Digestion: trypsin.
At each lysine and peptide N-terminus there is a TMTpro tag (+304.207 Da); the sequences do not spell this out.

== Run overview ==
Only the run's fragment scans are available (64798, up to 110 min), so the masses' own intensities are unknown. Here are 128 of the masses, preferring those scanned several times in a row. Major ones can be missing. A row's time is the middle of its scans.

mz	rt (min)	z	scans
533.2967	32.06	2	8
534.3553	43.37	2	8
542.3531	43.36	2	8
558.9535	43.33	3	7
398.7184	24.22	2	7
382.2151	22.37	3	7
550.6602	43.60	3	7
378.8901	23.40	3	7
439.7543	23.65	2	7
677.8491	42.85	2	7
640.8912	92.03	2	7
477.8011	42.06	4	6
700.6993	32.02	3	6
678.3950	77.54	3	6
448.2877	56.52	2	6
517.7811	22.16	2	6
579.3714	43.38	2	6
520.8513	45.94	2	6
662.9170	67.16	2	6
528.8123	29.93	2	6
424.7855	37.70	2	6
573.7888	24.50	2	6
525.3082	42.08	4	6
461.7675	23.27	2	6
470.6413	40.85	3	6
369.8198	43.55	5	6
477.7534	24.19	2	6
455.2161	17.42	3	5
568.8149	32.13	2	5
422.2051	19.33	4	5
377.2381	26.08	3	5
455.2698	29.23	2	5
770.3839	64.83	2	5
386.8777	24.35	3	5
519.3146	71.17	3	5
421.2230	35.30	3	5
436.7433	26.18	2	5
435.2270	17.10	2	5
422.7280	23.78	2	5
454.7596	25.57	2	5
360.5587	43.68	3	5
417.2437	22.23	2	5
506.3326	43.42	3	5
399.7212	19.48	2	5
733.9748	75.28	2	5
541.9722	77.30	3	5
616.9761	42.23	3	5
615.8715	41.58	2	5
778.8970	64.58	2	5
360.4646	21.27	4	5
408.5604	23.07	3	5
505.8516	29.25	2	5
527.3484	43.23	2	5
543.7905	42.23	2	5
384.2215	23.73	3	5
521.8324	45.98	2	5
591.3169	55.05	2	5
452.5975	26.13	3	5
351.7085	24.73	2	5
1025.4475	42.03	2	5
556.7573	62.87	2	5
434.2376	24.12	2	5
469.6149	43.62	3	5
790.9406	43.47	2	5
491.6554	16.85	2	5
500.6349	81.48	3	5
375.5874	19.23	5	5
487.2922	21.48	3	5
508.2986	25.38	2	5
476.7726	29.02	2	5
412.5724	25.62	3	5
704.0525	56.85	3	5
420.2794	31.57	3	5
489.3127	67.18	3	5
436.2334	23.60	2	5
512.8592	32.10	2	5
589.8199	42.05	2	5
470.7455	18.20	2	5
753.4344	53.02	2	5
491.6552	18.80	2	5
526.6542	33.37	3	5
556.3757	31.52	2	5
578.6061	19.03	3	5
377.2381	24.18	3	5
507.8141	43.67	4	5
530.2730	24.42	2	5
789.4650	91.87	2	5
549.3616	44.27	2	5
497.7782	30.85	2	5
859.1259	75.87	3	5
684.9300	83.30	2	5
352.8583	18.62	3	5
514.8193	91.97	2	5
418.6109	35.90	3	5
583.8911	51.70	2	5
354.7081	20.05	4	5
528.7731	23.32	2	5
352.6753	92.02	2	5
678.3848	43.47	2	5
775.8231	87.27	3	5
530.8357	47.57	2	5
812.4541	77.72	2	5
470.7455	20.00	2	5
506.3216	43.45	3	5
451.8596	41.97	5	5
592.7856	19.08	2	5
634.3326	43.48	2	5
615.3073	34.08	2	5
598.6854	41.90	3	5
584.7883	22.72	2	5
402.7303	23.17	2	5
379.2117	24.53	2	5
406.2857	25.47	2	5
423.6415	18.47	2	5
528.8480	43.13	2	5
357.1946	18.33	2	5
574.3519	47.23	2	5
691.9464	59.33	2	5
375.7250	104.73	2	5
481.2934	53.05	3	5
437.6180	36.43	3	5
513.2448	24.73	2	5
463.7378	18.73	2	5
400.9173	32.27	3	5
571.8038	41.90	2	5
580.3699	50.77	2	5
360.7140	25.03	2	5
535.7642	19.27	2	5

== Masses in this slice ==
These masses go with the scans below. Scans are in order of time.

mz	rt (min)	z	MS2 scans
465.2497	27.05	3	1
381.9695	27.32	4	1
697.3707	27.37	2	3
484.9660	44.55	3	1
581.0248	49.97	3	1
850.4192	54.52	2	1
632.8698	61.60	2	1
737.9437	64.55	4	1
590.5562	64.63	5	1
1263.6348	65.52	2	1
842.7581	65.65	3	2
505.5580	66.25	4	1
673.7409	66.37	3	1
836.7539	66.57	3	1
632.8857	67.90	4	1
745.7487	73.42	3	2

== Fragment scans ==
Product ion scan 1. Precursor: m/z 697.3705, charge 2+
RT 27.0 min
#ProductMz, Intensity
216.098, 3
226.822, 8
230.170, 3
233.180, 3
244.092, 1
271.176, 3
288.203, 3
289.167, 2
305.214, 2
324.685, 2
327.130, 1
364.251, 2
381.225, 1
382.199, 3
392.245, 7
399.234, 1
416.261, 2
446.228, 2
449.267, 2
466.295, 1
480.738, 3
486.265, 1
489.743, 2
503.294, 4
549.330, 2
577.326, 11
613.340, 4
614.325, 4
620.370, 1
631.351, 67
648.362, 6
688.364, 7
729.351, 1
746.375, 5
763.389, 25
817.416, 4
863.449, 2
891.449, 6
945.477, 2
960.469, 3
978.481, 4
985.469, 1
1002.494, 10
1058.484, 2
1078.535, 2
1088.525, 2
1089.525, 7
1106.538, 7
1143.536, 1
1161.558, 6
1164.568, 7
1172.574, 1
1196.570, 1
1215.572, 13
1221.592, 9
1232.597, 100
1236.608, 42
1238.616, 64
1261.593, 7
Call: SGQADQSQIR 99%
Assigned peaks: 288.203 is y2, 416.261 is y3, 503.294 is y4, 631.351 is y5, 746.375 is y6, 817.416 is y7, 945.477 is y8, 1002.494 is y9, 392.245 is b1, 449.267 is b2, 577.326 is b3, 648.362 is b4, 763.389 is b5, 891.449 is b6, 978.481 is b7, 1106.538 is b8, 271.176 is y2-NH3, 399.234 is y3-NH3, 486.265 is y4-NH3, 613.340 is y5-H2O, 614.325 is y5-NH3, 729.351 is y6-NH3, 985.469 is y9-NH3, 960.469 is b7-H2O, 1088.525 is b8-H2O, 364.251 is a1, 549.330 is a3, 620.370 is a4, 863.449 is a6, 688.364 is p-H2O²⁺, 216.098 is int. QS, 244.092 is int. DQ, 305.214 is tag ion

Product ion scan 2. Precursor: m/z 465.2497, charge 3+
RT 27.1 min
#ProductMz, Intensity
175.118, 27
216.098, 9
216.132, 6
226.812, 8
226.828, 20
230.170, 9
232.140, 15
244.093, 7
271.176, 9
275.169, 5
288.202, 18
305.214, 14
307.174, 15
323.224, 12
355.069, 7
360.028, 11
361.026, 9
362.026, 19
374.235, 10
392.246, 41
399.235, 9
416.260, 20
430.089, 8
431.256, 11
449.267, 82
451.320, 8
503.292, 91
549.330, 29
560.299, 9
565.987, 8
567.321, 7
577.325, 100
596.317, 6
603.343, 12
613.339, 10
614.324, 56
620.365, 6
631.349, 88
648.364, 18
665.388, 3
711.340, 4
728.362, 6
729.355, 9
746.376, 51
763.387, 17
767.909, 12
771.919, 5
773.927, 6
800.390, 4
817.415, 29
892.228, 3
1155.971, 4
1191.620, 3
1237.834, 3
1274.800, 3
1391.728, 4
Same neutral mass as scan 1, in a different charge state and at about the same time. Recurring here: scan 1's b4, b5, y2, y3, y4, y5, y6 and y7.
Call: SGQADQSQIR 99%
Assigned peaks: 175.118 is y1, 288.202 is y2, 416.260 is y3, 503.292 is y4, 631.349 is y5, 746.376 is y6, 817.415 is y7, 392.246 is b1, 449.267 is b2, 577.325 is b3, 648.364 is b4, 763.387 is b5, 271.176 is y2-NH3, 399.235 is y3-NH3, 613.339 is y5-H2O, 614.324 is y5-NH3, 307.174 is y5-H2O²⁺, 728.362 is y6-H2O, 729.355 is y6-NH3, 800.390 is y7-NH3, 431.256 is b2-H2O, 560.299 is b3-NH3, 549.330 is a3, 620.365 is a4, 216.098 is int. QS, 244.093 is int. DQ, 305.214 is tag ion

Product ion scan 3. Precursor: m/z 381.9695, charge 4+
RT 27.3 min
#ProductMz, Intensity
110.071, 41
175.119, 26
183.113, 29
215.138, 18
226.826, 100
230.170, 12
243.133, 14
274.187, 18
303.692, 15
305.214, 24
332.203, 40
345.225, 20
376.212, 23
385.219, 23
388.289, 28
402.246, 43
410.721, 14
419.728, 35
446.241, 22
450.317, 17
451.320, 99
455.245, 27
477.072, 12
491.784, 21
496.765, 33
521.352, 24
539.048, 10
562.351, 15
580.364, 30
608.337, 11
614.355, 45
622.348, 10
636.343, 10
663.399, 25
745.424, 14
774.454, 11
Call: TAHHSATLQVR 99%
Assigned peaks: 175.119 is y1, 274.187 is y2, 402.246 is y3, 774.454 is y7, 614.355 is b3, 376.212 is b4²⁺, 419.728 is b5²⁺, 455.245 is b6²⁺, 385.219 is y3-NH3, 410.721 is b5-H2O²⁺, 446.241 is b6-H2O²⁺, 496.765 is b7-H2O²⁺, 110.071 is imm H, 305.214 is tag ion

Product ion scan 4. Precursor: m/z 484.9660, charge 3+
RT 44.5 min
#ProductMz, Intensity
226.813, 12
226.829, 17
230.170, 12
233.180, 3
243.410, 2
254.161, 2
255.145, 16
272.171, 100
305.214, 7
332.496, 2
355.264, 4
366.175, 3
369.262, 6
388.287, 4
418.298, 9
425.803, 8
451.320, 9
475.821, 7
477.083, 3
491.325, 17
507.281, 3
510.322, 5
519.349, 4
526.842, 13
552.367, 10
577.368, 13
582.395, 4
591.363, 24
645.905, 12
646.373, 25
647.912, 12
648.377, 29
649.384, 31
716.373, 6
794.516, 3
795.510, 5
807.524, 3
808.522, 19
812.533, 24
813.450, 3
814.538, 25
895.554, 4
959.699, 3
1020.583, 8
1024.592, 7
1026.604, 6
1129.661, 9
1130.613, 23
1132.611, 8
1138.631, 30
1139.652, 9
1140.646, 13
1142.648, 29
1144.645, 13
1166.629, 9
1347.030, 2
Call: KIMAEPR 70%
Assigned peaks: 272.171 is y2, 716.373 is y6, 369.262 is b1²⁺, 425.803 is b2²⁺, 491.325 is b3²⁺, 526.842 is b4²⁺, 591.363 is b5²⁺, 254.161 is y2-H2O, 255.145 is y2-NH3, 305.214 is tag ion

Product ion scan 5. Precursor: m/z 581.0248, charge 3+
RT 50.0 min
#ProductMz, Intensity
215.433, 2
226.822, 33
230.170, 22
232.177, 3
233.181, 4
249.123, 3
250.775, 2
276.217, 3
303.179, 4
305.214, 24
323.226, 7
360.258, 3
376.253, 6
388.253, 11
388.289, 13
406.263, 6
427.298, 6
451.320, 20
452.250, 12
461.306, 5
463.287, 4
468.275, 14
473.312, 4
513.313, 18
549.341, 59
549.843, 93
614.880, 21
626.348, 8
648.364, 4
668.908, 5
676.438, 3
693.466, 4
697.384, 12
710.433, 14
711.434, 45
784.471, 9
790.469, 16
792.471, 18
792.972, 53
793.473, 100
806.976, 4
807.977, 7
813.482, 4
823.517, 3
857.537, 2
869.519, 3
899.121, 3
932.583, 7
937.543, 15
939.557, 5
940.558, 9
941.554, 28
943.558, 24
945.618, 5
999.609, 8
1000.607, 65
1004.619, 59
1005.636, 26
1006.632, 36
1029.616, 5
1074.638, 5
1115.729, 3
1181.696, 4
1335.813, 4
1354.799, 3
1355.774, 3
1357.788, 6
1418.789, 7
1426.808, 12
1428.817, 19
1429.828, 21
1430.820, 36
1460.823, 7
Call: TGYAVKPIAGR 99%
Assigned peaks: 303.179 is y3, 513.313 is y5, 945.618 is y6, 473.312 is y6²⁺, 1115.729 is y8, 1335.813 is y10, 406.263 is b1, 463.287 is b2, 626.348 is b3, 697.384 is b4, 614.880 is b6²⁺, 711.434 is b8-NH3²⁺, 305.214 is tag ion

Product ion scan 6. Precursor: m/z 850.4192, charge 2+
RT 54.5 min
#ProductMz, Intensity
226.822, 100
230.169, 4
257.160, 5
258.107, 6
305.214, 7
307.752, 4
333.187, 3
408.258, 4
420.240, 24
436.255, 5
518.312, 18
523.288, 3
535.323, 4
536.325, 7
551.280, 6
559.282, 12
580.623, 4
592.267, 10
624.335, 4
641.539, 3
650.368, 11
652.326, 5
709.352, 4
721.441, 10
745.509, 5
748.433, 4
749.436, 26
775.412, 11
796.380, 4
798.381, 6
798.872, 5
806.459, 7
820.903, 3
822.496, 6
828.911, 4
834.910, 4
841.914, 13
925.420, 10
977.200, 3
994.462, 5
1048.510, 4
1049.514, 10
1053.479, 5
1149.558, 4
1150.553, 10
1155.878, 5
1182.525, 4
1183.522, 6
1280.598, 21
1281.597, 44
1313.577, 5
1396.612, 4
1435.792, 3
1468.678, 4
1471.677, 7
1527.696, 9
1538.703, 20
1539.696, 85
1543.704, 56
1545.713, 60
Call: DMTGSEQEMIVR 99%
Assigned peaks: 518.312 is y4, 775.412 is y6, 1048.510 is y9, 1149.558 is y10, 1280.598 is y11, 420.240 is b1, 551.280 is b2, 652.326 is b3, 709.352 is b4, 796.380 is b5, 925.420 is b6, 1053.479 is b7, 1182.525 is b8, 1313.577 is b9, 257.160 is y2-NH3, 523.288 is a2, 624.335 is a3, 841.914 is p-NH3²⁺, 305.214 is tag ion

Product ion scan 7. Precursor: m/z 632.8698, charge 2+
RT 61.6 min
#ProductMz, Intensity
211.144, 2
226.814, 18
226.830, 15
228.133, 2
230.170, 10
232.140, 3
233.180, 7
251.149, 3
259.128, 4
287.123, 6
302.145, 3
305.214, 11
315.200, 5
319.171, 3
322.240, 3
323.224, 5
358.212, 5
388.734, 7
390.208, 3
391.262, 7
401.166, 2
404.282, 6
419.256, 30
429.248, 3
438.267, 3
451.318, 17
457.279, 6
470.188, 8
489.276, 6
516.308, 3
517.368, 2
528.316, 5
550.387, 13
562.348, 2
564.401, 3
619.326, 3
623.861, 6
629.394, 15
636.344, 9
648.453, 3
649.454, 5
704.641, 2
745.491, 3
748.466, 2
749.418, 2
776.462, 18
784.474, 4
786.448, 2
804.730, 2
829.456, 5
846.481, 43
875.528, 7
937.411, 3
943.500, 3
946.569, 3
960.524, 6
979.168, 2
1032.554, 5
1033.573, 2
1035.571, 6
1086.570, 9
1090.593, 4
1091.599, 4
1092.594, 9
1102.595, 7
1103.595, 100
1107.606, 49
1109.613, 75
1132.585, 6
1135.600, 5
Call: NPLFVASGR 99%
Assigned peaks: 232.140 is y2, 319.171 is y3, 390.208 is y4, 489.276 is y5, 636.344 is y6, 846.481 is y8, 419.256 is b1, 516.308 is b2, 629.394 is b3, 776.462 is b4, 875.528 is b5, 946.569 is b6, 302.145 is y3-NH3, 829.456 is y8-NH3, 391.262 is a1, 748.466 is a4, 623.861 is p-H2O²⁺, 358.212 is int. PLF, 457.279 is int. PLFV, 528.316 is int. PLFVA, 305.214 is tag ion

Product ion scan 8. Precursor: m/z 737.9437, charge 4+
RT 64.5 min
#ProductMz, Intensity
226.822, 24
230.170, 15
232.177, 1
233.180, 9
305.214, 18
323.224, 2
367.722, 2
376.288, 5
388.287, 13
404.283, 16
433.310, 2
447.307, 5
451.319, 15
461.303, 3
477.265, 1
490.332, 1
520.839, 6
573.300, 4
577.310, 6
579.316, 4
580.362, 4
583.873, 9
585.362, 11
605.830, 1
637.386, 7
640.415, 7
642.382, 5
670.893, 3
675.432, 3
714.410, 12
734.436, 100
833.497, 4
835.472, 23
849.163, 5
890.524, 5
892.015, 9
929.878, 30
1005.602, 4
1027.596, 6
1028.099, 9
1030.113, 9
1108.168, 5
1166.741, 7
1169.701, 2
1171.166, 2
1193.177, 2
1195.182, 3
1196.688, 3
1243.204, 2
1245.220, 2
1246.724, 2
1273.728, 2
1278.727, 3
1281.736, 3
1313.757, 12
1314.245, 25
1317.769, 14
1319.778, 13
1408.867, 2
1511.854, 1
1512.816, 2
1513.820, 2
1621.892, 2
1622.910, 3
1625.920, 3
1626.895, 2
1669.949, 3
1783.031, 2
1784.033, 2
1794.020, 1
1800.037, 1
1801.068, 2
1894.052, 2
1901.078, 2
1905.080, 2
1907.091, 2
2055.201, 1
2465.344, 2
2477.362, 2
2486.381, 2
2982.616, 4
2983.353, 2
Call: VGKFENGSIEIKPGEK 99%
Assigned peaks: 451.319 is y1, 580.362 is y2, 637.386 is y3, 734.436 is y4, 367.722 is y4²⁺, 1166.741 is y5, 583.873 is y5²⁺, 640.415 is y6²⁺, 1408.867 is y7, 833.497 is y10²⁺, 890.524 is y11²⁺, 849.163 is y15³⁺, 404.283 is b1, 461.303 is b2, 447.307 is b3²⁺, 520.839 is b4²⁺, 585.362 is b5²⁺, 642.382 is b6²⁺, 670.893 is b7²⁺, 714.410 is b8²⁺, 1669.949 is b10, 835.472 is b10²⁺, 1783.031 is b11, 892.015 is b11²⁺, 1108.168 is b12²⁺, 376.288 is a1, 433.310 is a2, 490.332 is int. GK, 675.432 is int. EIK, 305.214 is tag ion, 1784.033 is b11 13C

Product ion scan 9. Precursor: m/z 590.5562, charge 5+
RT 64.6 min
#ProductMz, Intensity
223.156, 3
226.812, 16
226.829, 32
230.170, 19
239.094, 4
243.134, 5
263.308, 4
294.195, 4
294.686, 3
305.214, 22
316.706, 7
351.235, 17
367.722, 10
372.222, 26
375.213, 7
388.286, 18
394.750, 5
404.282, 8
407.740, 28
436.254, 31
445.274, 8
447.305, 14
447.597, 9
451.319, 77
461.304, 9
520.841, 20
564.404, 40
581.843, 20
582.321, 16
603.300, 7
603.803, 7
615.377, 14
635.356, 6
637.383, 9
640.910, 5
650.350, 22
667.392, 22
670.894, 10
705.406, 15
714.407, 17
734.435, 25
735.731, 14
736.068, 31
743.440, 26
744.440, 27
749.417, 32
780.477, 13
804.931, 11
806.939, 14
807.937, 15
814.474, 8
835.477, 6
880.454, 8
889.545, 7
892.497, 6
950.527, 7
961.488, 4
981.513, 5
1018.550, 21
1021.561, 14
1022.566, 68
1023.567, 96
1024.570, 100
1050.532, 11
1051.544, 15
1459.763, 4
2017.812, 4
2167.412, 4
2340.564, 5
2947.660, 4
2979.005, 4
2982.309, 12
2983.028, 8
Same neutral mass as scan 8, in a different charge state and at about the same time. Shared peaks include scan 8's b4²⁺, b7²⁺, b8²⁺, b10²⁺, y1, y3, y4 and y4²⁺.
Call: VGKFENGSIEIKPGEK 99%
Assigned peaks: 451.319 is y1, 637.383 is y3, 734.435 is y4, 367.722 is y4²⁺, 404.282 is b1, 461.304 is b2, 447.305 is b3²⁺, 520.841 is b4²⁺, 670.894 is b7²⁺, 714.407 is b8²⁺, 835.477 is b10²⁺, 705.406 is b8-H2O²⁺, 305.214 is tag ion
Looks chimeric with: VDMVMTSHIK, 3+, precursor 590.34. Ions: 564.404 is y2, 650.350 is b3, 749.417 is b4, 880.454 is b5, 889.545 is y5, 981.513 is b6

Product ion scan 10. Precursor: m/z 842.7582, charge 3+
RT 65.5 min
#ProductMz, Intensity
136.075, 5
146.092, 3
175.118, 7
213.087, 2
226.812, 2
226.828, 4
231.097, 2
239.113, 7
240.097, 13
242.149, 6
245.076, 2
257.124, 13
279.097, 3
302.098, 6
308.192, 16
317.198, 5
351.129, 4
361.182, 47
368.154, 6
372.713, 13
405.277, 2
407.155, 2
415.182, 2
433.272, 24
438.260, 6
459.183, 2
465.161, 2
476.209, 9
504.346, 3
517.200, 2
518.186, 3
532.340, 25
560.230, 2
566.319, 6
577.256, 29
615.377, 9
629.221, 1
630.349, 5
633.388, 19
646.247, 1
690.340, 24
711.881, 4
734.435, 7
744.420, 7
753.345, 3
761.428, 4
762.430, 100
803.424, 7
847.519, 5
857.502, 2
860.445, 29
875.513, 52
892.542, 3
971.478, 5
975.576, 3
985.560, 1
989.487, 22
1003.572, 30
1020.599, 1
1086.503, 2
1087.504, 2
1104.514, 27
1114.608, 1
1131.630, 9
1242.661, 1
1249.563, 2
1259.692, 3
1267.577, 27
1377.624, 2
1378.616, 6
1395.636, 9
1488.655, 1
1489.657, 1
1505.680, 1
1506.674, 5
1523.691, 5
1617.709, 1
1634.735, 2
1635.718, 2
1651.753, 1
Call: QVTEIQQQYDEGLITDGER 99%
Assigned peaks: 175.118 is y1, 361.182 is y3, 476.209 is y4, 577.256 is y5, 690.340 is y6, 803.424 is y7, 860.445 is y8, 989.487 is y9, 1104.514 is y10, 1267.577 is y11, 1395.636 is y12, 1523.691 is y13, 1651.753 is y14, 433.272 is b1, 532.340 is b2, 633.388 is b3, 762.430 is b4, 875.513 is b5, 1003.572 is b6, 1131.630 is b7, 1259.692 is b8, 459.183 is y4-NH3, 560.230 is y5-NH3, 971.478 is y9-H2O, 1086.503 is y10-H2O, 1249.563 is y11-H2O, 1377.624 is y12-H2O, 1378.616 is y12-NH3, 1505.680 is y13-H2O, 1506.674 is y13-NH3, 753.345 is y13-H2O²⁺, 1634.735 is y14-NH3, 615.377 is b3-H2O, 744.420 is b4-H2O, 857.502 is b5-H2O, 985.560 is b6-H2O, 1114.608 is b7-NH3, 1242.661 is b8-NH3, 405.277 is a1, 504.346 is a2, 734.435 is a4, 847.519 is a5, 975.576 is a6, 213.087 is int. TE-H2O, 231.097 is int. TE, 242.149 is int. IQ, 245.076 is int. DE, 257.124 is int. QQ, 279.097 is int. YD, 302.098 is int. DEG, 407.155 is int. QYD, 415.182 is int. DEGL, 465.161 is int. YDEG, 136.075 is imm Y

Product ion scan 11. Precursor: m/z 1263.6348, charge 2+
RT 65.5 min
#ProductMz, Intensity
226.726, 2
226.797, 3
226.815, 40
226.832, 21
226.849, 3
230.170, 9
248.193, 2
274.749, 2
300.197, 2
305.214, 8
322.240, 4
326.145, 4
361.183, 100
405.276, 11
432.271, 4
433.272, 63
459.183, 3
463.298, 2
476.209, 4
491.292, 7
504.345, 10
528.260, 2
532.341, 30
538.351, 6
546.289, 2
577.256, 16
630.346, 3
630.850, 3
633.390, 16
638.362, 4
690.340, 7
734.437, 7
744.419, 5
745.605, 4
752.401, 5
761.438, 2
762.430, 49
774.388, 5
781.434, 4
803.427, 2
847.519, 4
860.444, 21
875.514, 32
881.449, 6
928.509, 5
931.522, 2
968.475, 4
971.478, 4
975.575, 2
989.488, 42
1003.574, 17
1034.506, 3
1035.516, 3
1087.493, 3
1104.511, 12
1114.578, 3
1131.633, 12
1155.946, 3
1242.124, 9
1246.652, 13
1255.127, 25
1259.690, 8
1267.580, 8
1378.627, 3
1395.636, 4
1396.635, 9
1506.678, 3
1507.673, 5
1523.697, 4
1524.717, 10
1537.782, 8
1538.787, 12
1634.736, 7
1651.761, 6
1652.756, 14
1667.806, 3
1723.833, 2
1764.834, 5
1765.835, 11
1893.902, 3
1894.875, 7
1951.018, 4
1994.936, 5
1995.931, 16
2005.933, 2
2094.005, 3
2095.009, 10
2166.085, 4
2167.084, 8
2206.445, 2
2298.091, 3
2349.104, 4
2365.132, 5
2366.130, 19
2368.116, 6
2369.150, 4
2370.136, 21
Same neutral mass as scan 10, at another charge and at about the same time. Recurring here: scan 10's y7, y8, y9, y10, y11, y12, y13 and y14.
Call: QVTEIQQQYDEGLITDGER 99%
Assigned peaks: 361.183 is y3, 476.209 is y4, 577.256 is y5, 690.340 is y6, 803.427 is y7, 860.444 is y8, 989.488 is y9, 1104.511 is y10, 1267.580 is y11, 1395.636 is y12, 1523.697 is y13, 1651.761 is y14, 1764.834 is y15, 1994.936 is y17, 2094.005 is y18, 433.272 is b1, 532.341 is b2, 633.390 is b3, 762.430 is b4, 875.514 is b5, 1003.574 is b6, 1131.633 is b7, 1259.690 is b8, 1537.782 is b10, 1723.833 is b12, 2166.085 is b16, 459.183 is y4-NH3, 971.478 is y9-H2O, 1087.493 is y10-NH3, 1506.678 is y13-NH3, 1634.736 is y14-NH3, 744.419 is b4-H2O, 405.276 is a1, 504.345 is a2, 734.437 is a4, 847.519 is a5, 975.575 is a6, 1255.127 is p-NH3²⁺, 305.214 is tag ion, 1507.673 is y13-NH3 13C, 1538.787 is b10 13C, 2167.084 is b16 13C

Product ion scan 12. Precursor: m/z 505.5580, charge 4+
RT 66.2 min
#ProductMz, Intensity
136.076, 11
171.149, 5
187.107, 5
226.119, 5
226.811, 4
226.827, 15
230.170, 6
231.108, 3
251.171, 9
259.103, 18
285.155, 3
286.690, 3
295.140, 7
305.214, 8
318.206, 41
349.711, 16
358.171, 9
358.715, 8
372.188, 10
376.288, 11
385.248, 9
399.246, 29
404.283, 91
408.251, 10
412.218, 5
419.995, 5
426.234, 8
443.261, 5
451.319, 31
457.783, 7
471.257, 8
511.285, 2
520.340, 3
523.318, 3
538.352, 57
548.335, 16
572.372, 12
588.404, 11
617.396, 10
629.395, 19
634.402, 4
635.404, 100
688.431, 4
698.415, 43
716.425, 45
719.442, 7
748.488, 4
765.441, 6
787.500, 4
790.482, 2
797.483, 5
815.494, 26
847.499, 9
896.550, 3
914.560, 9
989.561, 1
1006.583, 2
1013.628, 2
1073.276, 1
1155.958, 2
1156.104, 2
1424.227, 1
Call: VPAGSVVVSGNLPSK 99%
Assigned peaks: 451.319 is y1, 538.352 is y2, 635.404 is y3, 318.206 is y3²⁺, 748.488 is y4, 1006.583 is y7, 404.283 is b1, 572.372 is b3, 629.395 is b4, 716.425 is b5, 815.494 is b6, 914.560 is b7, 1013.628 is b8, 520.340 is y2-H2O, 617.396 is y3-H2O, 989.561 is y7-NH3, 698.415 is b5-H2O, 797.483 is b6-H2O, 896.550 is b7-H2O, 376.288 is a1, 688.431 is a5, 787.500 is a6, 187.107 is int. SV, 226.119 is int. PAG, 259.103 is int. SGN, 285.155 is int. GNL, 358.171 is int. VSGN, 372.188 is int. SGNL, 412.218 is int. NLPS, 511.285 is int. PAGSVV, 305.214 is tag ion

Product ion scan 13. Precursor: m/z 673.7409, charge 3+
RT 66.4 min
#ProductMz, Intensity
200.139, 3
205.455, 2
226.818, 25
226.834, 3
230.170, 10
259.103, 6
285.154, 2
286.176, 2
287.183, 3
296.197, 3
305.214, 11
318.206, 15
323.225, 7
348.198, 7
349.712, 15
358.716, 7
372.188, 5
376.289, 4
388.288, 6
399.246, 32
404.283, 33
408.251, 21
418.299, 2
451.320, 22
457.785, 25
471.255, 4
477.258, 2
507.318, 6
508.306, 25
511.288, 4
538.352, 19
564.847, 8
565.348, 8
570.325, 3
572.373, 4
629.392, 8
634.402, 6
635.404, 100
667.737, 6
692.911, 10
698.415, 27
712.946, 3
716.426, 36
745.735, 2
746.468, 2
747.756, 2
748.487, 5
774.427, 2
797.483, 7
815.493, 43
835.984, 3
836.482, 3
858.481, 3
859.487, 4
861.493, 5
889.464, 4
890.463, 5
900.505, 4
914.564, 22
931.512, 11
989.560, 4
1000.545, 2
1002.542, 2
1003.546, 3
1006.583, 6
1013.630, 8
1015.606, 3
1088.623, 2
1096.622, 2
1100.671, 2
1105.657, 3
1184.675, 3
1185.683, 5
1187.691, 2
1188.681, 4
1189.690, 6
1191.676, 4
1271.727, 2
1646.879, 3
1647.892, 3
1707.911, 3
Same neutral mass as scan 12, in a different charge state and at about the same time. The peaks in common include that scan's b7, b8, y1, y2, y3, y3²⁺, y4 and y7.
Call: VPAGSVVVSGNLPSK 99%
Assigned peaks: 451.320 is y1, 538.352 is y2, 635.404 is y3, 318.206 is y3²⁺, 748.487 is y4, 1006.583 is y7, 1105.657 is y8, 404.283 is b1, 572.373 is b3, 629.392 is b4, 716.426 is b5, 815.493 is b6, 914.564 is b7, 1013.630 is b8, 1100.671 is b9, 1271.727 is b11, 989.560 is y7-NH3, 1088.623 is y8-NH3, 1187.691 is y9-NH3, 698.415 is b5-H2O, 797.483 is b6-H2O, 376.289 is a1, 667.737 is p-H2O³⁺, 259.103 is int. SGN, 285.154 is int. GNL, 286.176 is int. SVV, 372.188 is int. SGNL, 511.288 is int. PAGSVV, 305.214 is tag ion

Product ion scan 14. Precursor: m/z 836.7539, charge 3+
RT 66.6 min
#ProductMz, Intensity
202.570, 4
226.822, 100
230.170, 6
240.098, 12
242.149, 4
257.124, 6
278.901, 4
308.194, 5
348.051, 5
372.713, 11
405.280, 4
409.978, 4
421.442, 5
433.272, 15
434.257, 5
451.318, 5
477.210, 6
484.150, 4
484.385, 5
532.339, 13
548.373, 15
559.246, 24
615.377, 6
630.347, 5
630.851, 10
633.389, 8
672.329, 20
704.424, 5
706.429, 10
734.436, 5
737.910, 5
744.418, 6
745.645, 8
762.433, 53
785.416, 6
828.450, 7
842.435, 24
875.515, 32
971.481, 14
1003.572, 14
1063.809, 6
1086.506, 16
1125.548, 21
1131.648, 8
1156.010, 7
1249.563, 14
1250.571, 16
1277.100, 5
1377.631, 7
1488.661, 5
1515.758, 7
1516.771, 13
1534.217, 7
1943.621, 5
Call: QVTEIQQQYDEGLITD(-18.01)GER 40%; alternatively QVTEIQQQYDEGLIT(-18.01)DGER 30%; alternatively QVTEIQQQYDEGLITDGE(-18.01)R 15%
The site of the modification is ambiguous.
Assigned peaks under the best match: 559.246 is y5, 672.329 is y6, 785.416 is y7, 842.435 is y8, 971.481 is y9, 1086.506 is y10, 1249.563 is y11, 1377.631 is y12, 433.272 is b1, 532.339 is b2, 633.389 is b3, 762.433 is b4, 875.515 is b5, 1003.572 is b6, 1131.648 is b7, 1488.661 is y13-NH3, 615.377 is b3-H2O, 744.418 is b4-H2O, 405.280 is a1, 734.436 is a4, 242.149 is int. IQ, 257.124 is int. QQ, 1250.571 is y11 13C

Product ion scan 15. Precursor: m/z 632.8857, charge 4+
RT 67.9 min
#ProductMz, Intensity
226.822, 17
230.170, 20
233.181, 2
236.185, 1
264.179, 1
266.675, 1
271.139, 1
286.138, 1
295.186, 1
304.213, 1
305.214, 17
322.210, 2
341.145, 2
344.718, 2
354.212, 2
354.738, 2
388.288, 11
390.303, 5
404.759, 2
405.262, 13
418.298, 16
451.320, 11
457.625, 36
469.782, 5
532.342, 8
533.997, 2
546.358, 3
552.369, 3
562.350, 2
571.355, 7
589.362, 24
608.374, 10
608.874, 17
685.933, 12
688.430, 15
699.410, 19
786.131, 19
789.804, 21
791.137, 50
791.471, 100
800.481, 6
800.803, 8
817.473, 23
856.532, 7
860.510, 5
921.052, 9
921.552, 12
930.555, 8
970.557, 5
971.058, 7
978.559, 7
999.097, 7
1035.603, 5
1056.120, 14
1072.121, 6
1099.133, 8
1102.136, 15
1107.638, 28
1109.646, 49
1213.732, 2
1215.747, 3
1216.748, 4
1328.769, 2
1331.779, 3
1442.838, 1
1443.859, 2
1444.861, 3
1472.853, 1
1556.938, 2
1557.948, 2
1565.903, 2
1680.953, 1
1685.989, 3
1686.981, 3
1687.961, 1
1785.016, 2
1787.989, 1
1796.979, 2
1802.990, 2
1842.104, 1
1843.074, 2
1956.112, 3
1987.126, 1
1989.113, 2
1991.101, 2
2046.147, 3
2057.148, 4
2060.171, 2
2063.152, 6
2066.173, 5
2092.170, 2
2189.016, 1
Call: LNGVELLDKETTRK 99%
Assigned peaks: 451.320 is y1, 304.213 is y2²⁺, 354.738 is y3²⁺, 405.262 is y4²⁺, 469.782 is y5²⁺, 685.933 is y6²⁺, 457.625 is y6³⁺, 856.532 is y9²⁺, 571.355 is y9³⁺, 921.052 is y10²⁺, 999.097 is y12²⁺, 1056.120 is y13²⁺, 418.298 is b1, 532.342 is b2, 589.362 is b3, 688.430 is b4, 817.473 is b5, 930.555 is b6, 860.510 is b10²⁺, 791.471 is y8-NH3²⁺, 390.303 is a1, 271.139 is int. NGV, 286.138 is int. GVE, 562.350 is int. KE, 305.214 is tag ion, 921.552 is y10²⁺ 13C

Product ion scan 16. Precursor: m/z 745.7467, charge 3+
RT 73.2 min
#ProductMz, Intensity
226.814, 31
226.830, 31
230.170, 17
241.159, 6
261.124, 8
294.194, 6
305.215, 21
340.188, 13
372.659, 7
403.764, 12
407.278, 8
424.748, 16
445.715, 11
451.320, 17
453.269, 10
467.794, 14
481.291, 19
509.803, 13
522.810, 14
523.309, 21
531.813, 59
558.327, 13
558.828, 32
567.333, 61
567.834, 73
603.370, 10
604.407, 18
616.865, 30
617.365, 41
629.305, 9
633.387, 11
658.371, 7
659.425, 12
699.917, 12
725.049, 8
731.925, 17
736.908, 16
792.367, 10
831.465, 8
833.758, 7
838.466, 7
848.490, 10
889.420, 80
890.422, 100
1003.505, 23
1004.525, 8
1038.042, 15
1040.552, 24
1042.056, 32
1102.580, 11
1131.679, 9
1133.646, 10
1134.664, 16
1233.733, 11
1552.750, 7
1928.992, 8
Call: RASAASITAVIPYYGYAR as its M+1 isotope 90%
Assigned peaks: 629.305 is y5, 792.367 is y6, 889.420 is y7, 848.490 is b6, 424.748 is b6²⁺, 481.291 is b7²⁺, 531.813 is b8²⁺, 567.333 is b9²⁺, 616.865 is b10²⁺, 831.465 is b6-NH3, 522.810 is b8-H2O²⁺, 558.327 is b9-H2O²⁺, 305.215 is tag ion, 523.309 is b8-H2O²⁺ 13C, 558.828 is b9-H2O²⁺ 13C, 567.834 is b9²⁺ 13C, 617.365 is b10²⁺ 13C, 890.422 is y7 13C

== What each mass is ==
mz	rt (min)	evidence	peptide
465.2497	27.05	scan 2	SGQADQSQIR
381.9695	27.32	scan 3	TAHHSATLQVR
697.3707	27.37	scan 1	SGQADQSQIR
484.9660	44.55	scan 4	KIMAEPR (uncertain)
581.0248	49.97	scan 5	TGYAVKPIAGR
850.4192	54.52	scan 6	DMTGSEQEMIVR
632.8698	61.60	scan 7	NPLFVASGR
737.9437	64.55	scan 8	VGKFENGSIEIKPGEK
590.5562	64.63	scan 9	VGKFENGSIEIKPGEK
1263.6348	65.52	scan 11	QVTEIQQQYDEGLITDGER
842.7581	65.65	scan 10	QVTEIQQQYDEGLITDGER
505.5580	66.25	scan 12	VPAGSVVVSGNLPSK
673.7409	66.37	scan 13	VPAGSVVVSGNLPSK
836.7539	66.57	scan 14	QVTEIQQQYDEGLITD(-18.01)GER (site uncertain)
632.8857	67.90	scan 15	LNGVELLDKETTRK
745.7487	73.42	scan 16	RASAASITAVIPYYGYAR as its M+1 isotope